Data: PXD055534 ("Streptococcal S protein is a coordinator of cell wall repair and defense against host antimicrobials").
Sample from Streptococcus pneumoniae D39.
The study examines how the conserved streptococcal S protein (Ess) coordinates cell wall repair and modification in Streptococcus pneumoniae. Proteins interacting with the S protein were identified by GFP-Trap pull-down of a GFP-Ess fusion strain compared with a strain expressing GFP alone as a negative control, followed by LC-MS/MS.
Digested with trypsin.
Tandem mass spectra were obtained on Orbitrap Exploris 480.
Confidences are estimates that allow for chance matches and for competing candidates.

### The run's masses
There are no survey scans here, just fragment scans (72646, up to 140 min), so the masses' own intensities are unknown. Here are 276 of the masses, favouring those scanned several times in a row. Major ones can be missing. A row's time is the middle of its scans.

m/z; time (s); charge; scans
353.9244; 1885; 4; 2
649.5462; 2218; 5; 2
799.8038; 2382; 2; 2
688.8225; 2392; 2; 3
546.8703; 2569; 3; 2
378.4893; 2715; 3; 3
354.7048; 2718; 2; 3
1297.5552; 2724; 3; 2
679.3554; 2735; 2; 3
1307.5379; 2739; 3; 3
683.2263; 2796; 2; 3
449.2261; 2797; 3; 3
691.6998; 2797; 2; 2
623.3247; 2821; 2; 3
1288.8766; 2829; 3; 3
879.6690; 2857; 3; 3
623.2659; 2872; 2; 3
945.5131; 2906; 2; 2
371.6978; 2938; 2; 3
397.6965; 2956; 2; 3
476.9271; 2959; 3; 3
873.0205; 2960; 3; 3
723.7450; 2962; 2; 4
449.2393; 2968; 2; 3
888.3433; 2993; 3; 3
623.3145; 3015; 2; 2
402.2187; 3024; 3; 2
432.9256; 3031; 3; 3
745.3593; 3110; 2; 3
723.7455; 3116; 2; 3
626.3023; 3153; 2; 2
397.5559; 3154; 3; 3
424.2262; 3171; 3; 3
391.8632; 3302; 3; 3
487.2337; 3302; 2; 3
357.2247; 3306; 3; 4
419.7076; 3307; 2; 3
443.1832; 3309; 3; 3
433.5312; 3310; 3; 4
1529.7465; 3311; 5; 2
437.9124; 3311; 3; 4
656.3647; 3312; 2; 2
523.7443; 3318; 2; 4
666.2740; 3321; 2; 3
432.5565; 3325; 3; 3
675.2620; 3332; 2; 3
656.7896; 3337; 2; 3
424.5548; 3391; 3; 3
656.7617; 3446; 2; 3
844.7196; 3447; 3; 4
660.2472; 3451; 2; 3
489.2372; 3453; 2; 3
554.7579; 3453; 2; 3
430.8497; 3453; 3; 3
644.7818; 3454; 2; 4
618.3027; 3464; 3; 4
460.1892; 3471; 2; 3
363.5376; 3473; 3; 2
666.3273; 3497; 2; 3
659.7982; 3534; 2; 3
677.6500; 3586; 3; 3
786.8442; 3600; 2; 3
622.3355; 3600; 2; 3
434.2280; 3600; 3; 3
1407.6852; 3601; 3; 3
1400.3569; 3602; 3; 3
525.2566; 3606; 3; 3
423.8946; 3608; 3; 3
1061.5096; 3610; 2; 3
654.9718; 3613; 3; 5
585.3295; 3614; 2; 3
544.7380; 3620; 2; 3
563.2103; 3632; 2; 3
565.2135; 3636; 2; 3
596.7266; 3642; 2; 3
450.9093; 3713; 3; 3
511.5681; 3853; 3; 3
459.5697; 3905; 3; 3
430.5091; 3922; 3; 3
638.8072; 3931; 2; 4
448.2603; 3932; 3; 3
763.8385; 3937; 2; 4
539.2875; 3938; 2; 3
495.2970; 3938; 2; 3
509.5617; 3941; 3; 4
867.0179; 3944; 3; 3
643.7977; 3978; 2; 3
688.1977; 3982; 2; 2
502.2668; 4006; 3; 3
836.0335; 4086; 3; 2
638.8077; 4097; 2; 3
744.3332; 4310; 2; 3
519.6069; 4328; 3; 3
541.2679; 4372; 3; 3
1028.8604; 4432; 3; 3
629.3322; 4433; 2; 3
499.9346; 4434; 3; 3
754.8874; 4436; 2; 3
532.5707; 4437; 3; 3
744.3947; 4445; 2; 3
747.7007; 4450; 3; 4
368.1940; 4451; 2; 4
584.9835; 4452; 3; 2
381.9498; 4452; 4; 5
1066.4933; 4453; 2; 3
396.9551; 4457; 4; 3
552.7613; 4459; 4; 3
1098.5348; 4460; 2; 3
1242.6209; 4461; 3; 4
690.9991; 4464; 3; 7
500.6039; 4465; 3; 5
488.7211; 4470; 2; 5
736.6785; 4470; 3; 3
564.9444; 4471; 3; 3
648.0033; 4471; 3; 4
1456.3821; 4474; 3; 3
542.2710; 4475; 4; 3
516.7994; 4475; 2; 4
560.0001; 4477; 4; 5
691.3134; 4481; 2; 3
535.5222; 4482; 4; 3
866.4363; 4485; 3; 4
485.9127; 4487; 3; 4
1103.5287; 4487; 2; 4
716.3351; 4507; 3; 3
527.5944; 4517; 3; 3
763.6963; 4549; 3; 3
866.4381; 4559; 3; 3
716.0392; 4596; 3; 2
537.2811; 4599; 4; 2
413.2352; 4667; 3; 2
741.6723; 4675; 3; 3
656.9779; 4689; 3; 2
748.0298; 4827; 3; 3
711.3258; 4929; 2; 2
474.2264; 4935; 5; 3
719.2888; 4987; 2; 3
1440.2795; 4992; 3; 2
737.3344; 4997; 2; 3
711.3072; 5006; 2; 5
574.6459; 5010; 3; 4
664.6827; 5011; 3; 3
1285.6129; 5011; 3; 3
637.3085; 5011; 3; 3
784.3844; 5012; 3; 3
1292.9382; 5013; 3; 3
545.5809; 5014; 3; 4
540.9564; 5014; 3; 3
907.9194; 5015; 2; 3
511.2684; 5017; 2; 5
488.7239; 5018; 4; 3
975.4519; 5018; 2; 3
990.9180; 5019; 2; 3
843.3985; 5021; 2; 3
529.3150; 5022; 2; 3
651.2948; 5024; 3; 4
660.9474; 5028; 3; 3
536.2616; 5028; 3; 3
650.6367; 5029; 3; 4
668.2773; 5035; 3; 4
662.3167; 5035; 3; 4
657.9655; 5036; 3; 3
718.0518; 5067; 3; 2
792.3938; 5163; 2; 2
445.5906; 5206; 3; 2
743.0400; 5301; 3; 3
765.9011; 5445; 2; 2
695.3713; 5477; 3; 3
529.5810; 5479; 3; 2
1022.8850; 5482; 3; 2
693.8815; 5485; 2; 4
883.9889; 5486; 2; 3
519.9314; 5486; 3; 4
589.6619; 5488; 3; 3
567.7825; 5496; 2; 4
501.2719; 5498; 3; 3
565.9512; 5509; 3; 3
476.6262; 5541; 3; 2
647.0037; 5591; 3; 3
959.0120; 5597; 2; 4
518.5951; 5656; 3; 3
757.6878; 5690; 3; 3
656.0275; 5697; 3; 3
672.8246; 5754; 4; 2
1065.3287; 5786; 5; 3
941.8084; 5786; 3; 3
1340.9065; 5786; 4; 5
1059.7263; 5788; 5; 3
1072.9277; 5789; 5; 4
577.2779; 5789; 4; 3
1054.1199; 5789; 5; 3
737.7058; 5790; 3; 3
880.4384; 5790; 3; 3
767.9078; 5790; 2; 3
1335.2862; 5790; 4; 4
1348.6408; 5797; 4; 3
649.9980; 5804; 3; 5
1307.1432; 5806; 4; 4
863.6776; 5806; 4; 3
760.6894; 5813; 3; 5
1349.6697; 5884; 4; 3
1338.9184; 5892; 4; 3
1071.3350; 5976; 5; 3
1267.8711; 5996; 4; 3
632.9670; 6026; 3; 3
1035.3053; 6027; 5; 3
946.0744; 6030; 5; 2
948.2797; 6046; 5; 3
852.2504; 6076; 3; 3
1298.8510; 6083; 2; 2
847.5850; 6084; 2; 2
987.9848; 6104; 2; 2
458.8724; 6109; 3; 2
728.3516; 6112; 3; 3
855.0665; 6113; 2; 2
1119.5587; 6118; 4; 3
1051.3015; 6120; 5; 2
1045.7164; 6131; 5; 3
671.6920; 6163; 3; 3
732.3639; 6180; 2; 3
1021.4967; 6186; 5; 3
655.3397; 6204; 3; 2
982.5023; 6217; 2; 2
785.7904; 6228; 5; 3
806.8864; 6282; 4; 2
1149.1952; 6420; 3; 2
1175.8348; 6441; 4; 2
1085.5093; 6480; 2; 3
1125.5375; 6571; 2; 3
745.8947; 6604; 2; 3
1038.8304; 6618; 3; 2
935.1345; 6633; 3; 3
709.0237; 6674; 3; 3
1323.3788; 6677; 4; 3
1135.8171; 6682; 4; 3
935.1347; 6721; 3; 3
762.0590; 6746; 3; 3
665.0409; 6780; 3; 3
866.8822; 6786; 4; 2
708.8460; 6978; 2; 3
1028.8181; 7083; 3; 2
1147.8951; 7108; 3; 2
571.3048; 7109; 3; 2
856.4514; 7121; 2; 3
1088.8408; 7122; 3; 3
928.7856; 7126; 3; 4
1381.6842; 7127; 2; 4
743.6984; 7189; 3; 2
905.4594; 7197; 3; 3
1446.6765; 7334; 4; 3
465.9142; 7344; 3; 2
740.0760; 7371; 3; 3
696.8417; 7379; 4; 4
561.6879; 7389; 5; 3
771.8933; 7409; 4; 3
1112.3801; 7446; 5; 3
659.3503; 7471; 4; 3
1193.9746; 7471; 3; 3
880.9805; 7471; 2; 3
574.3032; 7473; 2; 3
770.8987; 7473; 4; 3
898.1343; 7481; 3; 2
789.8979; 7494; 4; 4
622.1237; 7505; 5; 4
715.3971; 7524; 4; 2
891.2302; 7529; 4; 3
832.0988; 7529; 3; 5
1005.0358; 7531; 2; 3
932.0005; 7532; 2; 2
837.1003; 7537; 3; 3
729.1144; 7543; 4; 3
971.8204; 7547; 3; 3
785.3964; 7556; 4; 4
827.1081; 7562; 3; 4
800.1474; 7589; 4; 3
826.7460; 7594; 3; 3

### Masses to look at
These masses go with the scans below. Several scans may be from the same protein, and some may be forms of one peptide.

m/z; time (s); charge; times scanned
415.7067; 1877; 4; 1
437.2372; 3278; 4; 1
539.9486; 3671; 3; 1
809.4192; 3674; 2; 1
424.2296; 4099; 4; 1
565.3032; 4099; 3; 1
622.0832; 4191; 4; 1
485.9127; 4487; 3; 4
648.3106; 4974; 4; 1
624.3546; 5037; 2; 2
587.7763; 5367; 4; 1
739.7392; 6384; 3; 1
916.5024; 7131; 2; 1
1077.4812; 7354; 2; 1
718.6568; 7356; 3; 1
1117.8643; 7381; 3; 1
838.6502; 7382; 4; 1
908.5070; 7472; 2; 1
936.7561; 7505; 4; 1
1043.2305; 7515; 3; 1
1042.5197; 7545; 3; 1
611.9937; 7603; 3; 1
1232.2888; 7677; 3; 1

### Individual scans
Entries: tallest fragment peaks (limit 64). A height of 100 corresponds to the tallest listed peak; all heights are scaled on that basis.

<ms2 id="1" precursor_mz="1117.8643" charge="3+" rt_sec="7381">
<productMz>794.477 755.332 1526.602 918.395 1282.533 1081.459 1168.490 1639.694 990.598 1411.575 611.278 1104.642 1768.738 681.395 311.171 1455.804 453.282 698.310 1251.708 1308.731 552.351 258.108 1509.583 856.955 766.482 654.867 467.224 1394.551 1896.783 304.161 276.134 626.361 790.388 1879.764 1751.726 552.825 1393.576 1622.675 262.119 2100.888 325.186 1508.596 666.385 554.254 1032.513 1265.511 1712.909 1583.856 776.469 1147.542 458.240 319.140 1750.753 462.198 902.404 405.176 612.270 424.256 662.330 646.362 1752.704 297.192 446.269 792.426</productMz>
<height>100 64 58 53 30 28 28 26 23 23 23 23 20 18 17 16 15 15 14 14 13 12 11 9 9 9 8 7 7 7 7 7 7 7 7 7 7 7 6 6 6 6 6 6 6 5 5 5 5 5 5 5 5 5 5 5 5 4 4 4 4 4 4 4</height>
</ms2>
Sequences that fit:
- KGPAVVEIPVNFGFQEIDENSYYGSGSYER: 99%
Protein: Pyruvate oxidase (spxB, Q54970)
Peak labels: 304.161 y2 | 467.224 y3 | 554.254 y4 | 611.278 y5 | 698.310 y6 | 755.332 y7 | 918.395 y8 | 1081.459 y9 | 1168.490 y10 | 1282.533 y11 | 1411.575 y12 | 1526.602 y13 | 1639.694 y14 | 1768.738 y15 | 1896.783 y16 | 2100.888 y18 | 453.282 b5 | 552.351 b6 | 681.395 b7 | 794.477 b8 | 446.269 b9(2+) | 990.598 b10 | 1104.642 b11 | 552.825 b11(2+) | 1251.708 b12 | 626.361 b12(2+) | 1308.731 b13 | 654.867 b13(2+) | 1455.804 b14 | 1583.856 b15 | 792.426 b15(2+) | 1712.909 b16 | 856.955 b16(2+) | 1265.511 y11-NH3 | 1393.576 y12-H2O | 1394.551 y12-NH3 | 1508.596 y13-H2O | 1509.583 y13-NH3 | 1879.764 y16-NH3 | 776.469 b8-H2O | 646.362 b13-NH3(2+) | 766.482 a8 | 258.108 int(QE) | 262.119 int(NF) | 276.134 int(FQ) | 311.171 int(PVN) | 319.140 int(NFG) | 325.186 int(GPAV) | 405.176 int(FQE) | 424.256 int(IPVN) | 458.240 int(PVNF) | 462.198 int(GFQE) | 662.330 int(PVNFGF)

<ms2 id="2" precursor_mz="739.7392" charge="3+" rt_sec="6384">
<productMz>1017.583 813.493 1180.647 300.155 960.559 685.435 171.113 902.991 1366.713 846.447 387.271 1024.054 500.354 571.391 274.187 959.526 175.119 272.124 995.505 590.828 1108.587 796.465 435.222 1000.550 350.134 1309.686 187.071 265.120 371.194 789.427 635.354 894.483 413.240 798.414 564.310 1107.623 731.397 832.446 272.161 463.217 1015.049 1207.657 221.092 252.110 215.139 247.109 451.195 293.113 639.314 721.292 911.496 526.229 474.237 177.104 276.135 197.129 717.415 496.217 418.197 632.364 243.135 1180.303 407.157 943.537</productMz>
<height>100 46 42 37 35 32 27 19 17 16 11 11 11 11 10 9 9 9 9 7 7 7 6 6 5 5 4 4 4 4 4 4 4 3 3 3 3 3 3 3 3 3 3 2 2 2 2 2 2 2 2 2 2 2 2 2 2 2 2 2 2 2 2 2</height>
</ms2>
Sequences that fit:
- AVEILNNAERPVIYAGFGGVK: 99%
Protein: Pyruvate oxidase (spxB, Q54970)
Peak labels: 564.310 y6 | 635.354 y7 | 798.414 y8 | 911.496 y9 | 1107.623 y11 | 632.364 y12(2+) | 789.427 y15(2+) | 846.447 y16(2+) | 902.991 y17(2+) | 959.526 y18(2+) | 1024.054 y19(2+) | 171.113 b2 | 300.155 b3 | 413.240 b4 | 1015.049 y19-H2O(2+) | 272.161 a3 | 276.135 int(AGF)
Probable second peptide in the scan: LGEYGFQNALIVR [z=2] - 175.119 y1 | 274.187 y2 | 387.271 y3 | 463.217 b4 | 500.354 y4 | 571.391 y5 | 685.435 y6 | 813.493 y7 | 960.559 y8 | 1017.583 y9 | 1180.647 y10 | 1309.686 y11 | 1366.713 y12

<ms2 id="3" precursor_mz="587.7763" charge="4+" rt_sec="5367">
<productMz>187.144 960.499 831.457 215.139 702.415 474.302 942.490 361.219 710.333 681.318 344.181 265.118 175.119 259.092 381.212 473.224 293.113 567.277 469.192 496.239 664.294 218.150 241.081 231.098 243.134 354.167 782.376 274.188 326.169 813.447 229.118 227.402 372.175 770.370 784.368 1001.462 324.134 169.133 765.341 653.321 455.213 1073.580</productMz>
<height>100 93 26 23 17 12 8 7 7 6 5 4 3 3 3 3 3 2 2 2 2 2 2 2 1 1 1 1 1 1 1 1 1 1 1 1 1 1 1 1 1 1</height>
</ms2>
Sequences that fit:
- YEDTNKHLFGVDFTNADYAK: 90%
Protein: Pyruvate oxidase (spxB, Q54970)
Peak labels: 218.150 y2 | 381.212 y3 | 496.239 y4 | 567.277 y5 | 681.318 y6 | 782.376 y7 | 293.113 b2 | 1001.462 b8 | 710.333 b12(2+) | 664.294 y6-NH3 | 765.341 y7-NH3 | 265.118 a2

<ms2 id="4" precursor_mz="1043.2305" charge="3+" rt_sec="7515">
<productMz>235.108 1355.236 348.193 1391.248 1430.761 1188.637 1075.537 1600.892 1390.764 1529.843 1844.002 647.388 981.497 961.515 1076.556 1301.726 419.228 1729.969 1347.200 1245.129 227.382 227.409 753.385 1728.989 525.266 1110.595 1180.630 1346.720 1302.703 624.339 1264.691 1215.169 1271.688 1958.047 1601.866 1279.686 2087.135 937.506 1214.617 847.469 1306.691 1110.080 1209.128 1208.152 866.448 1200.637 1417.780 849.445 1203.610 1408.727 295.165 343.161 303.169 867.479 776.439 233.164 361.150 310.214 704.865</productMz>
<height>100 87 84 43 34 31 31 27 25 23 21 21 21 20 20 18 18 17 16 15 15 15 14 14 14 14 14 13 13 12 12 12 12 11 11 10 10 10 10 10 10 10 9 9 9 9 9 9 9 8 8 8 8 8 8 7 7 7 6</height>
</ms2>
Sequences that fit:
- SFIAPALNEVEIDKAVEILNNAERPVIY: 99%
Protein: Pyruvate oxidase (spxB, Q54970)
Peak labels: 295.165 y2 | 647.388 y5 | 776.439 y6 | 847.469 y7 | 961.515 y8 | 1075.537 y9 | 1188.637 y10 | 1301.726 y11 | 1430.761 y12 | 1529.843 y13 | 1600.892 y14 | 1728.989 y15 | 1844.002 y16 | 1214.617 y21(2+) | 1306.691 y23(2+) | 1355.236 y24(2+) | 1390.764 y25(2+) | 235.108 b2 | 348.193 b3 | 419.228 b4 | 849.445 b16(2+) | 1346.720 y24-NH3(2+) | 1408.727 b26-NH3(2+) | 310.214 int(PVI) | 343.161 int(NEV) | 525.266 int(PALNE) | 624.339 int(PALNEV)

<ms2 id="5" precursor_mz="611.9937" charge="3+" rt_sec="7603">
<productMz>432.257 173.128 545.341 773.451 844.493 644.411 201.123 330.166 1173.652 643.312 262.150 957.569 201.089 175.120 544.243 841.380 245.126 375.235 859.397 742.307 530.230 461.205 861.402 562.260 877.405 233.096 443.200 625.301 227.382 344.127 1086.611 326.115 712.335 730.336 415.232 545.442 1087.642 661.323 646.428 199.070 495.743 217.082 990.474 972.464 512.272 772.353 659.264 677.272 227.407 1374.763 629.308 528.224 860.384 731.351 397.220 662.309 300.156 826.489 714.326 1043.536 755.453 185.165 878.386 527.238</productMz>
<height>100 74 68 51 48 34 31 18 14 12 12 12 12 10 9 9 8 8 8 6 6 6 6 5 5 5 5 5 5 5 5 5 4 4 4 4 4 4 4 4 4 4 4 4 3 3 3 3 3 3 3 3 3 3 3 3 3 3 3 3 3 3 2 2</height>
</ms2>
Sequences that fit:
- SIEMTVSEIAEVLGLSR: 99%
Protein: Regulator of chromosome segregation (rocS, A0A0H2ZKY7)
Peak labels: 175.120 y1 | 262.150 y2 | 375.235 y3 | 432.257 y4 | 545.341 y5 | 644.411 y6 | 773.451 y7 | 844.493 y8 | 957.569 y9 | 1086.611 y10 | 1173.652 y11 | 201.123 b2 | 330.166 b3 | 461.205 b4 | 562.260 b5 | 661.323 b6 | 877.405 b8 | 990.474 b9 | 245.126 y2-NH3 | 415.232 y4-NH3 | 755.453 y7-H2O | 826.489 y8-H2O | 443.200 b4-H2O | 544.243 b5-H2O | 643.312 b6-H2O | 730.336 b7-H2O | 859.397 b8-H2O | 972.464 b9-H2O | 173.128 a2 | 199.070 int(SE-H2O) | 201.089 int(AE) | 217.082 int(SE) | 233.096 int(MT) | 300.156 int(AEV)

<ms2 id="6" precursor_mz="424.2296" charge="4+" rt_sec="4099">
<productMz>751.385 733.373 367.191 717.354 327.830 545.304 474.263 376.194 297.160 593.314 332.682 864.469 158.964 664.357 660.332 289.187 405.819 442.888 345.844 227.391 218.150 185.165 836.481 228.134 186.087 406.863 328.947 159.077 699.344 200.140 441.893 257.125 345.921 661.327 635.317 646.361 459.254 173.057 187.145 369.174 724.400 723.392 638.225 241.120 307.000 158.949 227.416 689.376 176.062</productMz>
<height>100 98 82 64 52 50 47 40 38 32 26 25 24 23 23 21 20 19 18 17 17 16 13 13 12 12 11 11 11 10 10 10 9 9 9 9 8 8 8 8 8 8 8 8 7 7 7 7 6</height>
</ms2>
Sequences that fit:
- RHALDASILGDAGQAAK: 99%
Protein: Pyruvate oxidase (spxB, Q54970)
Peak labels: 218.150 y2 | 289.187 y3 | 474.263 y5 | 545.304 y6 | 660.332 y7 | 717.354 y8 | 593.314 b5 | 297.160 b5(2+) | 664.357 b6 | 332.682 b6(2+) | 751.385 b7 | 376.194 b7(2+) | 864.469 b8 | 200.140 y2-H2O | 699.344 y8-H2O | 733.373 b7-H2O | 367.191 b7-H2O(2+) | 723.392 a7 | 159.077 int(AS) | 173.057 int(GD) | 186.087 int(GQ) | 257.125 int(AGQ)

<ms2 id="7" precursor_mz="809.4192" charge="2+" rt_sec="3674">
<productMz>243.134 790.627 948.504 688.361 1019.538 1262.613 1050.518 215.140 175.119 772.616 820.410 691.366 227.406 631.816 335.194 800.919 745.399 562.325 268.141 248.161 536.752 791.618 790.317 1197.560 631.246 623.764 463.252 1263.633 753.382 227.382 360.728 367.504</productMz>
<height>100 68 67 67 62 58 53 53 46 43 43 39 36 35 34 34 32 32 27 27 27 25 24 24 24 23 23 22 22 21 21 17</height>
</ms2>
Sequences that fit:
- LELDQAKEEVQSTK: 99%
Protein: Regulator of chromosome segregation (rocS, A0A0H2ZKY7)
Peak labels: 248.161 y2 | 335.194 y3 | 463.252 y4 | 562.325 y5 | 691.366 y6 | 820.410 y7 | 948.504 y8 | 1019.538 y9 | 1262.613 y11 | 631.816 y11(2+) | 688.361 y12(2+) | 243.134 b2 | 215.140 a2 | 800.919 precursor-NH3(2+)

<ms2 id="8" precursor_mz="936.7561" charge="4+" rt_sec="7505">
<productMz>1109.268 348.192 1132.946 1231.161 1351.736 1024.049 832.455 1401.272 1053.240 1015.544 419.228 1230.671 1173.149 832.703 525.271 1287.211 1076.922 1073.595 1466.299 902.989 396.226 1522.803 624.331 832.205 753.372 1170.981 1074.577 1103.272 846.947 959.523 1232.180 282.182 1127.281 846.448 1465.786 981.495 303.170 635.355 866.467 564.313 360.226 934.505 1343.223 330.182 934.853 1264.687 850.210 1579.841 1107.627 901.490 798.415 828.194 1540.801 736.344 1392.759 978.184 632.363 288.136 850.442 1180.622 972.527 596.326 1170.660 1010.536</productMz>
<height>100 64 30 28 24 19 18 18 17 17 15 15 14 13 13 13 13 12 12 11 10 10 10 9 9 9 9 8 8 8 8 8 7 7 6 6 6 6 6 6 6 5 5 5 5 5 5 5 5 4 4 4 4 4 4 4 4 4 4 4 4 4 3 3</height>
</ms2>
Against scan 4, this peptide measures about 616.33 Da heavier. Shared peaks include that scan's b3 and b4. Moved by the same mass, divided by the ion's charge: that scan's y6 to 1392.759 (y13 here), y21(2+) to 1522.803 (y28(2+) here).
Sequences that fit:
- SFIAPALNEVEIDKAVEILNNAERPVIYAGFGGVK: 99%
Protein: Pyruvate oxidase (spxB, Q54970)
Peak labels: 360.226 y4 | 564.313 y6 | 635.355 y7 | 798.415 y8 | 1107.627 y11 | 632.363 y12(2+) | 1392.759 y13 | 846.448 y16(2+) | 902.989 y17(2+) | 959.523 y18(2+) | 1024.049 y19(2+) | 1073.595 y20(2+) | 1173.149 y22(2+) | 1230.671 y23(2+) | 1287.211 y24(2+) | 1351.736 y25(2+) | 901.490 y25(3+) | 1401.272 y26(2+) | 934.505 y26(3+) | 1465.786 y27(2+) | 1522.803 y28(2+) | 1015.544 y28(3+) | 1053.240 y29(3+) | 1076.922 y30(3+) | 1109.268 y31(3+) | 1132.946 y32(3+) | 1170.660 y33(3+) | 348.192 b3 | 419.228 b4 | 1343.223 y25-NH3(2+) | 330.182 b3-H2O | 282.182 int(IAP) | 396.226 int(PALN) | 525.271 int(PALNE) | 846.947 y16(2+)+i | 1466.299 y27(2+)+i

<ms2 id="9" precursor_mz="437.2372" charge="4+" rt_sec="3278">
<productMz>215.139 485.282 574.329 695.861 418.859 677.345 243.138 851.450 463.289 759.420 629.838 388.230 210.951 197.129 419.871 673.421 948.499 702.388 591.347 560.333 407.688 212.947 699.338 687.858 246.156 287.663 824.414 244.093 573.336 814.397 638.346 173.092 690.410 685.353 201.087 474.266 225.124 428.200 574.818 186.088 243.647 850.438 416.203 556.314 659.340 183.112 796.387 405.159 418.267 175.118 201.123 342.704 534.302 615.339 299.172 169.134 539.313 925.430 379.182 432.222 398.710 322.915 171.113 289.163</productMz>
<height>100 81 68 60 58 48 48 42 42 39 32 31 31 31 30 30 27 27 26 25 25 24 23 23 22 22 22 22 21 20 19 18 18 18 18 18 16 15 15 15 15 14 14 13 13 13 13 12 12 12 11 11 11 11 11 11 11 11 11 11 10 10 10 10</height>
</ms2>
Compared with scan 7, this peptide measures about 128.10 Da heavier. The peaks in common include scan 7's b2. Moved by the same mass, divided by the ion's charge: that scan's y3 to 463.289 (y4 here), y4 to 591.347 (y5 here), y5 to 690.410 (y6 here), y7 to 948.499 (y8 here), y11(2+) to 695.861 (y12(2+) here).
Sequences that fit:
- LELDQAKEEVQSTKK: 99%
Protein: Regulator of chromosome segregation (rocS, A0A0H2ZKY7)
Peak labels: 463.289 y4 | 591.347 y5 | 690.410 y6 | 948.499 y8 | 574.329 y10(2+) | 638.346 y11(2+) | 695.861 y12(2+) | 243.138 b2 | 573.336 y5-H2O | 287.663 y5-NH3(2+) | 629.838 y11-NH3(2+) | 225.124 b2-H2O | 215.139 a2

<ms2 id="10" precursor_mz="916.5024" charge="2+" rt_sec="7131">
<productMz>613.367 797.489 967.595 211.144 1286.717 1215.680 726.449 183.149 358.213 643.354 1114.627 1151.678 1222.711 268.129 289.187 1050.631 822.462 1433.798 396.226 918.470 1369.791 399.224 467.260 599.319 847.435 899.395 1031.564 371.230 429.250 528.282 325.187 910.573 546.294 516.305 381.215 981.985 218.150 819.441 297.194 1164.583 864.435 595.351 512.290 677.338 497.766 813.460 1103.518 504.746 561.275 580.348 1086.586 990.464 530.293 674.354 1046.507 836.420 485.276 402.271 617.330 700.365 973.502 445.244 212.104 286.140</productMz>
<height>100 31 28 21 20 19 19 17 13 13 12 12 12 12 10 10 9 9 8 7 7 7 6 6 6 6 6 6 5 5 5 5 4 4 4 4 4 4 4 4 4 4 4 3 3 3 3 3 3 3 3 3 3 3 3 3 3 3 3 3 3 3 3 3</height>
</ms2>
Sequences that fit:
- TSPLFATM[Oxidation]GIALPGGIAAK: 99%
Protein: Pyruvate oxidase (spxB, Q54970)
Peak labels: 218.150 y2 | 289.187 y3 | 402.271 y4 | 613.367 y7 | 726.449 y8 | 797.489 y9 | 910.573 y10 | 967.595 y11 | 1114.627 y12 | 1215.680 y13 | 1286.717 y14 | 1433.798 y15 | 822.462 y17(2+) | 286.140 b3 | 399.224 b4 | 546.294 b5 | 617.330 b6 | 1050.631 y12-CH4SO | 1151.678 y13-CH4SO | 1222.711 y14-CH4SO | 1369.791 y15-CH4SO | 813.460 y17-H2O(2+) | 268.129 b3-H2O | 381.215 b4-H2O | 528.282 b5-H2O | 599.319 b6-H2O | 700.365 b7-H2O | 371.230 a4 | 183.149 int(PL-CO) | 211.144 int(PL) | 212.104 int(PGG) | 325.187 int(LPGG) | 358.213 int(PLF) | 396.226 int(PGGIA) | 429.250 int(PLFA) | 445.244 int(SPLF) | 467.260 int(PGGIAA) | 677.338 int(PLFATM[Oxidation])

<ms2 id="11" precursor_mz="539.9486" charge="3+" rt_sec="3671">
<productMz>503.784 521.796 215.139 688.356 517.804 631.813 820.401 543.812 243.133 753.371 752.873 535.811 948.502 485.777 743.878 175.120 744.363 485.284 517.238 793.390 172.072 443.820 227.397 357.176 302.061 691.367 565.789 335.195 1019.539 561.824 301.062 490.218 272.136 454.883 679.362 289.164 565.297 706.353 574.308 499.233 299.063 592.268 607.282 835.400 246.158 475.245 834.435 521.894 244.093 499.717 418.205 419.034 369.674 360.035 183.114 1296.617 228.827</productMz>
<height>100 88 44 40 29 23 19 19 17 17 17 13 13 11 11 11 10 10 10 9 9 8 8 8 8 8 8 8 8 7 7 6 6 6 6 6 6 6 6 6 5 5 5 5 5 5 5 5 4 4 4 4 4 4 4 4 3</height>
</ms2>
The same neutral mass as scan 7, in a different charge state and at about the same time. Recurring here: scan 7's b2, y3, y6, y7, y8, y9, y11(2+) and y12(2+).
Sequences that fit:
- LELDQAKEEVQSTK: 99%
Protein: Regulator of chromosome segregation (rocS, A0A0H2ZKY7)
Peak labels: 335.195 y3 | 691.367 y6 | 820.401 y7 | 948.502 y8 | 1019.539 y9 | 574.308 y10(2+) | 631.813 y11(2+) | 688.356 y12(2+) | 752.873 y13(2+) | 243.133 b2 | 565.297 y10-H2O(2+) | 565.789 y10-NH3(2+) | 679.362 y12-H2O(2+) | 743.878 y13-H2O(2+) | 744.363 y13-NH3(2+) | 215.139 a2 | 357.176 int(LDQ) | 753.371 y13(2+)+i

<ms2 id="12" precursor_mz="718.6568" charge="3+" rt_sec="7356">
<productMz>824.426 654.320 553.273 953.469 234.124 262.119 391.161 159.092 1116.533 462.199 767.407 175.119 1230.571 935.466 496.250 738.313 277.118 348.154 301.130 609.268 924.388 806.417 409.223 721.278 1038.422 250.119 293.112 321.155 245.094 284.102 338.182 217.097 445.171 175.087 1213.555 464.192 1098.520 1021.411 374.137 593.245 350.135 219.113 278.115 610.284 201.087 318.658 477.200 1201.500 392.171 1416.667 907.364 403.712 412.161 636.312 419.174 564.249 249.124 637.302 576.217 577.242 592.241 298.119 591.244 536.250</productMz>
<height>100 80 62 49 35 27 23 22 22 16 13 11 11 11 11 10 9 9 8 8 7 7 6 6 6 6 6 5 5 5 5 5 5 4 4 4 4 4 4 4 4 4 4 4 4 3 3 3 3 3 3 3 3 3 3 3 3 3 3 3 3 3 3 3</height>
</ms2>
Sequences that fit:
- NFEAFEWNYEGLTGSAYR: 99%
Protein: Pyruvate oxidase (spxB, Q54970)
Peak labels: 175.119 y1 | 338.182 y2 | 409.223 y3 | 496.250 y4 | 553.273 y5 | 654.320 y6 | 767.407 y7 | 824.426 y8 | 953.469 y9 | 1116.533 y10 | 1230.571 y11 | 1416.667 y12 | 262.119 b2 | 391.161 b3 | 462.199 b4 | 609.268 b5 | 738.313 b6 | 924.388 b7 | 1038.422 b8 | 1201.500 b9 | 321.155 y2-NH3 | 536.250 y5-NH3 | 636.312 y6-H2O | 318.658 y6-H2O(2+) | 806.417 y8-H2O | 403.712 y8-H2O(2+) | 935.466 y9-H2O | 1098.520 y10-H2O | 1213.555 y11-NH3 | 245.094 b2-NH3 | 374.137 b3-NH3 | 445.171 b4-NH3 | 592.241 b5-NH3 | 721.278 b6-NH3 | 907.364 b7-NH3 | 1021.411 b8-NH3 | 234.124 a2 | 201.087 int(EA) | 219.113 int(AF) | 249.124 int(FE-CO) | 250.119 int(NY-CO) | 277.118 int(FE) | 278.115 int(NY) | 293.112 int(YE) | 301.130 int(WN) | 348.154 int(FEA) | 350.135 int(YEG) | 464.192 int(WNY) | 477.200 int(EAFE) | 577.242 int(FEWN) | 159.092 W immonium

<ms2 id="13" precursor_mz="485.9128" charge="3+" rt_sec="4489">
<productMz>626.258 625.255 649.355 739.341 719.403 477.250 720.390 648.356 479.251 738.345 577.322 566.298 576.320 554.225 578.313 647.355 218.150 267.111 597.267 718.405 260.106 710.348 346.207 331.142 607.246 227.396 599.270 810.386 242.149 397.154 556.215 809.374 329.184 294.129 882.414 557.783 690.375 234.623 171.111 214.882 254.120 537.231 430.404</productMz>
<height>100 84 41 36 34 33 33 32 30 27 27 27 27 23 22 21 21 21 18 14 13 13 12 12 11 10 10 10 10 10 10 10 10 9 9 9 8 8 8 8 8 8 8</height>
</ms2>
Sequences that fit:
- HEETGALAAVMQAK: 99%
Protein: Pyruvate oxidase (spxB, Q54970)
Peak labels: 218.150 y2 | 346.207 y3 | 477.250 y4 | 576.320 y5 | 647.355 y6 | 718.405 y7 | 267.111 b2 | 554.225 b5 | 625.255 b6 | 738.345 b7 | 809.374 b8 | 329.184 y3-NH3 | 607.246 b6-H2O | 597.267 a6 | 710.348 a7 | 242.149 int(GAL) | 331.142 int(MQA)

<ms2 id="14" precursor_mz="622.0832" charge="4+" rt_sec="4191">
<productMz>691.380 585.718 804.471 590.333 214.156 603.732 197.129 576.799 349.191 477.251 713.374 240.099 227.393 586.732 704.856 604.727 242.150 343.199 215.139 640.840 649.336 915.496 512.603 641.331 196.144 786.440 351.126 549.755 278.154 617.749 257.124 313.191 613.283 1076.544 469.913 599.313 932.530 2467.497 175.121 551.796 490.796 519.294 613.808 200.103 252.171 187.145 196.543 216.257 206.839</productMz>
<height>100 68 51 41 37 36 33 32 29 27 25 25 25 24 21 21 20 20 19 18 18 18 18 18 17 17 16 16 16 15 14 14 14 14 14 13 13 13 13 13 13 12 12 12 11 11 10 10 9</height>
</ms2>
Sequences that fit:
- QIAEKDKQLDQQQQLTLQAMK: 99%
Protein: Regulator of chromosome segregation (rocS, A0A0H2ZKY7)
Peak labels: 278.154 y2 | 349.191 y3 | 477.251 y4 | 590.333 y5 | 691.380 y6 | 804.471 y7 | 932.530 y8 | 242.150 b2 | 313.191 b3 | 649.336 b11(2+) | 713.374 b12(2+) | 786.440 y7-H2O | 915.496 y8-NH3 | 519.294 b9-NH3(2+) | 576.799 b10-NH3(2+) | 640.840 b11-NH3(2+) | 704.856 b12-NH3(2+) | 214.156 a2 | 187.145 int(LT-CO) | 197.129 int(LT-H2O) | 200.103 int(QA) | 215.139 int(LT) | 257.124 int(QQ) | 343.199 int(QLT)

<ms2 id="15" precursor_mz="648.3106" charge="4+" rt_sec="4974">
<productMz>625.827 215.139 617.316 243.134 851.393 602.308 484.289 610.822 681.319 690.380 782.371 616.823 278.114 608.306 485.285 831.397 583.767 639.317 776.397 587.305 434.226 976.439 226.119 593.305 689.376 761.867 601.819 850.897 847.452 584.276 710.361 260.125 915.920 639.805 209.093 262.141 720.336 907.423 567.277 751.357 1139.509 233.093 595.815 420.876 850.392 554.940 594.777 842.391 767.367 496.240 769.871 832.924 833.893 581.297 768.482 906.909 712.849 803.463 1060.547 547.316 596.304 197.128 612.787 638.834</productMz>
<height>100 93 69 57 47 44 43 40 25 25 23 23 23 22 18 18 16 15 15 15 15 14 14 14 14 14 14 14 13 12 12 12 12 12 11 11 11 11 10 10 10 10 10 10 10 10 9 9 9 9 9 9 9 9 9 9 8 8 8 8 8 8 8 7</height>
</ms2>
Relative to scan 3, this peptide measures about 242.14 Da heavier. Recurring here: that scan's y4, y5, y6 and y7. Moved by the same mass, divided by the ion's charge: that scan's b12(2+) to 831.397 (b14(2+) here).
Sequences that fit:
- NKYEDTNKHLFGVDFTNADYAK: 60%
- anything else: 40%
Protein: Pyruvate oxidase (spxB, Q54970), if the peptide is right
Peak labels: 496.240 y4 | 567.277 y5 | 681.319 y6 | 782.371 y7 | 831.397 b14(2+) | 226.119 b2-NH3 | 976.439 b8-NH3

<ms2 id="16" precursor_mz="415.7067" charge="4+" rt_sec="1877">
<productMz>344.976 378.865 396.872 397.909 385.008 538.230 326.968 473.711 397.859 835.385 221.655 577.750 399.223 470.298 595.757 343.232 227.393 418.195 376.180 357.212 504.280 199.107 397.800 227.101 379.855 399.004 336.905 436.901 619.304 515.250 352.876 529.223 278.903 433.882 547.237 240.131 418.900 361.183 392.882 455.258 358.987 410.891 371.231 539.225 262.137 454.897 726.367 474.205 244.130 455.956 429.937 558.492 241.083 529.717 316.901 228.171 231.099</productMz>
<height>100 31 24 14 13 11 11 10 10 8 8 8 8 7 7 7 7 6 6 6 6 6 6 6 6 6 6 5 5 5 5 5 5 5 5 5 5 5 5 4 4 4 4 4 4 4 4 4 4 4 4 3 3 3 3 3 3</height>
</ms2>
Sequences that fit:
- VKELPEEDTDKNDK: 99%
Protein: Regulator of chromosome segregation (rocS, A0A0H2ZKY7)
Peak labels: 262.137 y2 | 376.180 y3 | 504.280 y4 | 619.304 y5 | 835.385 y7 | 418.195 y7(2+) | 547.237 y9(2+) | 595.757 y10(2+) | 228.171 b2 | 357.212 b3 | 470.298 b4 | 244.130 y2-H2O | 473.711 y8-H2O(2+) | 474.205 y8-NH3(2+) | 538.230 y9-H2O(2+)

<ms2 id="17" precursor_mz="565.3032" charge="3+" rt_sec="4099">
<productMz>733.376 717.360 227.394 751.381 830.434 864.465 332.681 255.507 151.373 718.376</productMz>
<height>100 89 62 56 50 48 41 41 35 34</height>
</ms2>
Same neutral mass as scan 6, in a different charge state and at about the same time. Shared peaks include that scan's b6(2+), b7, b8 and y8.
Sequences that fit:
- RHALDASILGDAGQAAK: 90%
Protein: Pyruvate oxidase (spxB, Q54970)
Peak labels: 717.360 y8 | 830.434 y9 | 332.681 b6(2+) | 751.381 b7 | 864.465 b8 | 733.376 b7-H2O

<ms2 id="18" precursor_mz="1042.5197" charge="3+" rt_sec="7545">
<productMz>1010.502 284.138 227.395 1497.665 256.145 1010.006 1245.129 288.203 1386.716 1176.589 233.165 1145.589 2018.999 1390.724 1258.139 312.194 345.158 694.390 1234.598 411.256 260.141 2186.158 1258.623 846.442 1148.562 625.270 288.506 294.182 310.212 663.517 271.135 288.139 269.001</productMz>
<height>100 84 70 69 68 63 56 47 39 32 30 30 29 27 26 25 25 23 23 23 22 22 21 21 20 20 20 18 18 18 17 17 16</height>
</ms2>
Sequences that fit:
- TWGVDTIYGIPSGTLSSLMDALAEDKDIR as its M+1 isotope: 90%
Protein: Pyruvate oxidase (spxB, Q54970)
Peak labels: 288.203 y2 | 846.442 y7 | 1145.589 y10 | 2018.999 y19 | 1010.006 y19(2+) | 1176.589 y22(2+) | 1390.724 y26(2+) | 288.139 b2 | 345.158 b3 | 1258.623 y11-H2O | 260.141 a2 | 1010.502 y19(2+)+i

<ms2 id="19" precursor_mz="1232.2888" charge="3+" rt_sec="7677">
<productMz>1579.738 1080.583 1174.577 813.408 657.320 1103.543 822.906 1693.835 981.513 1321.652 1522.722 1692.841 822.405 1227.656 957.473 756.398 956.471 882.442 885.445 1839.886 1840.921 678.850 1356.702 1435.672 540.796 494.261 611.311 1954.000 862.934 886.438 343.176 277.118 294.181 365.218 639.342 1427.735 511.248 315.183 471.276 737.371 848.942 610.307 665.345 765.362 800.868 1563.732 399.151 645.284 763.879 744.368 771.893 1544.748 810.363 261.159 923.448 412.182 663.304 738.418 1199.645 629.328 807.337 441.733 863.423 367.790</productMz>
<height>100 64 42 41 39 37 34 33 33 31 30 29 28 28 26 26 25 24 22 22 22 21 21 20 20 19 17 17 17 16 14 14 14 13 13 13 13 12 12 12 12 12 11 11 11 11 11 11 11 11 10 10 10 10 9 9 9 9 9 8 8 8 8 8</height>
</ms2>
Sequences that fit:
- VGWKPANEVVFEADTVLFLGSNFAFAEVYEAFK: 99%
Protein: a variant or close relative of Pyruvate oxidase (spxB, Q54970)
Peak labels: 294.181 y2 | 365.218 y3 | 494.261 y4 | 657.320 y5 | 756.398 y6 | 885.445 y7 | 956.471 y8 | 1103.543 y9 | 1174.577 y10 | 1321.652 y11 | 1435.672 y12 | 1522.722 y13 | 1579.738 y14 | 1692.841 y15 | 1839.886 y16 | 343.176 b3 | 471.276 b4 | 882.442 b8 | 441.733 b8(2+) | 981.513 b9 | 1080.583 b10 | 540.796 b10(2+) | 1227.656 b11 | 1356.702 b12 | 678.850 b12(2+) | 1427.735 b13 | 771.893 b14(2+) | 822.405 b15(2+) | 813.408 b15-H2O(2+) | 862.934 b16-H2O(2+) | 863.423 b16-NH3(2+) | 315.183 a3 | 261.159 int(LF) | 277.118 int(FE) | 412.182 int(PANE) | 511.248 int(PANEV) | 822.906 b15(2+)+i | 957.473 y8+i | 1693.835 y15+i

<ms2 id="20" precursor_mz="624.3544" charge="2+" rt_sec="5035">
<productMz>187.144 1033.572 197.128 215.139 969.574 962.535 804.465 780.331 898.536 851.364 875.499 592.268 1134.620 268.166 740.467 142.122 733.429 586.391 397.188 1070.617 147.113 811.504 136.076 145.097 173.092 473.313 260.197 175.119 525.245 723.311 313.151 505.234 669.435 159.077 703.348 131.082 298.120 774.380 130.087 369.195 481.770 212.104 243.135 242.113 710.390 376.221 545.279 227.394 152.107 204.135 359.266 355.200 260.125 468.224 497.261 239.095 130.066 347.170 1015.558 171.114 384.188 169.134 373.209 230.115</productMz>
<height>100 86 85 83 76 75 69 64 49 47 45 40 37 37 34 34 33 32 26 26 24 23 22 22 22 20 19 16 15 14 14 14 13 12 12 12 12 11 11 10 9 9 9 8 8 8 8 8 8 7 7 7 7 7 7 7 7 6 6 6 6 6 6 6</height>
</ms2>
Sequences that fit:
- ITASAAM[Oxidation]LNVLK: 99%
Protein: Pyruvate oxidase (spxB, Q54970)
Peak labels: 147.113 y1 | 260.197 y2 | 359.266 y3 | 473.313 y4 | 586.391 y5 | 733.429 y6 | 804.465 y7 | 875.499 y8 | 962.535 y9 | 481.770 y9(2+) | 1033.572 y10 | 1134.620 y11 | 215.139 b2 | 373.209 b4 | 130.087 y1-NH3 | 740.467 y7-CH4SO | 811.504 y8-CH4SO | 898.536 y9-CH4SO | 969.574 y10-CH4SO | 1015.558 y10-H2O | 1070.617 y11-CH4SO | 197.128 b2-H2O | 268.166 b3-H2O | 355.200 b4-H2O | 187.144 a2 | 131.082 int(AS-CO) | 145.097 int(TA-CO) | 159.077 int(AS) | 173.092 int(TA) | 212.104 int(ASA-H2O) | 230.115 int(ASA) | 242.113 int(TAS-H2O) | 260.125 int(TAS)

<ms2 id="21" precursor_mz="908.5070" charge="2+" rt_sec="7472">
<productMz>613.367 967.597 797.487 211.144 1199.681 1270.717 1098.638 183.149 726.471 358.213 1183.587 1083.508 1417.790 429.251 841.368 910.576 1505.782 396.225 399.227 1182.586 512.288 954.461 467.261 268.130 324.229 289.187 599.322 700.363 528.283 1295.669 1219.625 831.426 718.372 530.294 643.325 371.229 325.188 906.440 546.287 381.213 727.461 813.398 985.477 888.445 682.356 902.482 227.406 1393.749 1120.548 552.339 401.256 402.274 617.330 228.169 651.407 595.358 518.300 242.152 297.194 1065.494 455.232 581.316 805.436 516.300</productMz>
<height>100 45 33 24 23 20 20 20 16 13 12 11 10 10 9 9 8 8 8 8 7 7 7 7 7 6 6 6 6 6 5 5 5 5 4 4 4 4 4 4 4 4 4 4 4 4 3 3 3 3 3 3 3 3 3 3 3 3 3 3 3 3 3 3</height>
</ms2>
Compared with scan 10, this peptide measures about 15.99 Da lighter. The peaks in common include that scan's b5, b6, y3, y4, y7, y9, y10 and y11. Shifted by that mass: scan 10's y12 to 1098.638, y13 to 1199.681, y14 to 1270.717, y15 to 1417.790.
Sequences that fit:
- TSPLFATMGIALPGGIAAK: 99%
Protein: Pyruvate oxidase (spxB, Q54970)
Peak labels: 289.187 y3 | 402.274 y4 | 613.367 y7 | 797.487 y9 | 910.576 y10 | 967.597 y11 | 1098.638 y12 | 1199.681 y13 | 1270.717 y14 | 1417.790 y15 | 399.227 b4 | 546.287 b5 | 617.330 b6 | 718.372 b7 | 906.440 b9 | 268.130 b3-H2O | 381.213 b4-H2O | 528.283 b5-H2O | 599.322 b6-H2O | 700.363 b7-H2O | 371.229 a4 | 518.300 a5 | 183.149 int(PL-CO) | 211.144 int(PL) | 242.152 int(GIA) | 325.188 int(LPGG) | 358.213 int(PLF) | 396.225 int(PGGIA) | 429.251 int(PLFA) | 467.261 int(PGGIAA) | 530.294 int(PLFAT)

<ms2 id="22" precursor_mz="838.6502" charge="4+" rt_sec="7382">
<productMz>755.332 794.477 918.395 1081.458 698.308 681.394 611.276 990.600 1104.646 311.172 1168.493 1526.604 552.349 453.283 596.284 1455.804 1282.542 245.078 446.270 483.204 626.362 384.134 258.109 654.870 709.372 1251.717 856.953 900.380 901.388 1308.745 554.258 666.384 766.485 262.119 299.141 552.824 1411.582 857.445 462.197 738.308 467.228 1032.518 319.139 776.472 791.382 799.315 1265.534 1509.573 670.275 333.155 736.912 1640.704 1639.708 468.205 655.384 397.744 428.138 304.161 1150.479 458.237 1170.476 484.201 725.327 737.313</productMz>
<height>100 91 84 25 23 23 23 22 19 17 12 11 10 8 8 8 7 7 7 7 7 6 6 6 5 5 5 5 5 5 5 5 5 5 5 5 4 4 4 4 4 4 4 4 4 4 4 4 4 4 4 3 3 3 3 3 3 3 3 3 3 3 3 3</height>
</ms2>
Same neutral mass as scan 1, at another charge and at about the same time. Shared peaks include scan 1's y7, y8, y9, y10, y11, y12, y13 and y14.
Sequences that fit:
- KGPAVVEIPVNFGFQEIDENSYYGSGSYER: 99%
Protein: Pyruvate oxidase (spxB, Q54970)
Peak labels: 304.161 y2 | 467.228 y3 | 554.258 y4 | 611.276 y5 | 698.308 y6 | 755.332 y7 | 918.395 y8 | 1081.458 y9 | 1168.493 y10 | 1282.542 y11 | 1411.582 y12 | 1526.604 y13 | 1639.708 y14 | 453.283 b5 | 552.349 b6 | 681.394 b7 | 794.477 b8 | 397.744 b8(2+) | 446.270 b9(2+) | 990.600 b10 | 1104.646 b11 | 552.824 b11(2+) | 1251.717 b12 | 626.362 b12(2+) | 1308.745 b13 | 654.870 b13(2+) | 1455.804 b14 | 856.953 b16(2+) | 737.313 y7-H2O | 738.308 y7-NH3 | 900.380 y8-H2O | 1150.479 y10-H2O | 1509.573 y13-NH3 | 776.472 b8-H2O | 766.485 a8 | 245.078 int(DE) | 258.109 int(QE) | 262.119 int(NF) | 311.172 int(PVN) | 319.139 int(NFG) | 333.155 int(GFQ) | 458.237 int(PVNF) | 462.197 int(GFQE) | 901.388 y8-H2O+i | 1640.704 y14+i

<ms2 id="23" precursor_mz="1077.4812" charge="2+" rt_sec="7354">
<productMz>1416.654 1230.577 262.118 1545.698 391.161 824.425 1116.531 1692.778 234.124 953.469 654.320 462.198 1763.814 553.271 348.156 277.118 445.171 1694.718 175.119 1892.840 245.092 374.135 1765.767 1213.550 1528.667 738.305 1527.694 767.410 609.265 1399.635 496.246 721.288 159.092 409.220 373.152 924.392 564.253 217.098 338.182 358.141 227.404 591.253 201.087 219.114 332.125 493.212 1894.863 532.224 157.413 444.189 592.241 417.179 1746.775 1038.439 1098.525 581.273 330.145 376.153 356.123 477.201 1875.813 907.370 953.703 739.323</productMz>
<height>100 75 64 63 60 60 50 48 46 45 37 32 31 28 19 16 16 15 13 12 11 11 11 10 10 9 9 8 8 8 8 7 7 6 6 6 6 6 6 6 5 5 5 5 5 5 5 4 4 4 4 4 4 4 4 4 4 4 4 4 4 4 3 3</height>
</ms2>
The same neutral mass as scan 12, at another charge and at about the same time. Shared peaks include that scan's y5, y6, y7, y8, y9, y10, y11 and y12.
Sequences that fit:
- NFEAFEWNYEGLTGSAYR: 99%
Protein: Pyruvate oxidase (spxB, Q54970)
Peak labels: 175.119 y1 | 338.182 y2 | 409.220 y3 | 496.246 y4 | 553.271 y5 | 654.320 y6 | 767.410 y7 | 824.425 y8 | 953.469 y9 | 1116.531 y10 | 1230.577 y11 | 1416.654 y12 | 1545.698 y13 | 1692.778 y14 | 1763.814 y15 | 1892.840 y16 | 262.118 b2 | 391.161 b3 | 462.198 b4 | 609.265 b5 | 738.305 b6 | 924.392 b7 | 1038.439 b8 | 1098.525 y10-H2O | 1213.550 y11-NH3 | 1399.635 y12-NH3 | 1527.694 y13-H2O | 1528.667 y13-NH3 | 1746.775 y15-NH3 | 1875.813 y16-NH3 | 245.092 b2-NH3 | 373.152 b3-H2O | 374.135 b3-NH3 | 444.189 b4-H2O | 445.171 b4-NH3 | 591.253 b5-H2O | 592.241 b5-NH3 | 721.288 b6-NH3 | 907.370 b7-NH3 | 234.124 a2 | 581.273 a5 | 201.087 int(EA) | 219.114 int(AF) | 277.118 int(FE) | 330.145 int(FEA-H2O) | 348.156 int(FEA) | 477.201 int(EAFE) | 159.092 W immonium

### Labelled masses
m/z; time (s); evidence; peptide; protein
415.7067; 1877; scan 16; VKELPEEDTDKNDK; rocS
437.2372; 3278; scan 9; LELDQAKEEVQSTKK; rocS
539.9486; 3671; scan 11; LELDQAKEEVQSTK; rocS
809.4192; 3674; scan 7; LELDQAKEEVQSTK; rocS
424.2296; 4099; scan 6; RHALDASILGDAGQAAK; spxB
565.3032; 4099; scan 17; RHALDASILGDAGQAAK; spxB
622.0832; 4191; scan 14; QIAEKDKQLDQQQQLTLQAMK; rocS
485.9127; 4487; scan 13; HEETGALAAVMQAK; spxB
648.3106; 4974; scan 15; NKYEDTNKHLFGVDFTNADYAK (uncertain); spxB, if the peptide is right
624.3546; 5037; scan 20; ITASAAM[Oxidation]LNVLK; spxB
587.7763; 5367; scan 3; YEDTNKHLFGVDFTNADYAK; spxB
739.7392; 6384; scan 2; AVEILNNAERPVIYAGFGGVK; spxB
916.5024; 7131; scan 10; TSPLFATM[Oxidation]GIALPGGIAAK; spxB
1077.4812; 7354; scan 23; NFEAFEWNYEGLTGSAYR; spxB
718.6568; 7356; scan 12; NFEAFEWNYEGLTGSAYR; spxB
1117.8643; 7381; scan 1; KGPAVVEIPVNFGFQEIDENSYYGSGSYER; spxB
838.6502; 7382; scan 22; KGPAVVEIPVNFGFQEIDENSYYGSGSYER; spxB
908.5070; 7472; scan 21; TSPLFATMGIALPGGIAAK; spxB
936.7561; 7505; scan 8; SFIAPALNEVEIDKAVEILNNAERPVIYAGFGGVK; spxB
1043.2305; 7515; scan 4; SFIAPALNEVEIDKAVEILNNAERPVIY; spxB
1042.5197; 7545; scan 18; TWGVDTIYGIPSGTLSSLMDALAEDKDIR as its M+1 isotope; spxB
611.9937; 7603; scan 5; SIEMTVSEIAEVLGLSR; rocS
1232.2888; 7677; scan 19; VGWKPANEVVFEADTVLFLGSNFAFAEVYEAFK; a variant or close relative of spxB

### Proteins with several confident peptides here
- Scans 1, 2, 3, 4, 6, 8, 10, 12, 13, 17, 18, 19, 20, 21, 22 and 23: 12 peptides of Pyruvate oxidase (spxB, Q54970) or of its close relatives. Scan 15 may belong here too.
- Scans 5, 7, 9, 11, 14 and 16: 5 peptides of Regulator of chromosome segregation (rocS, A0A0H2ZKY7). These scans cover residues 2-18, 25-38, 113-133 and 140-154 of its 163 residues.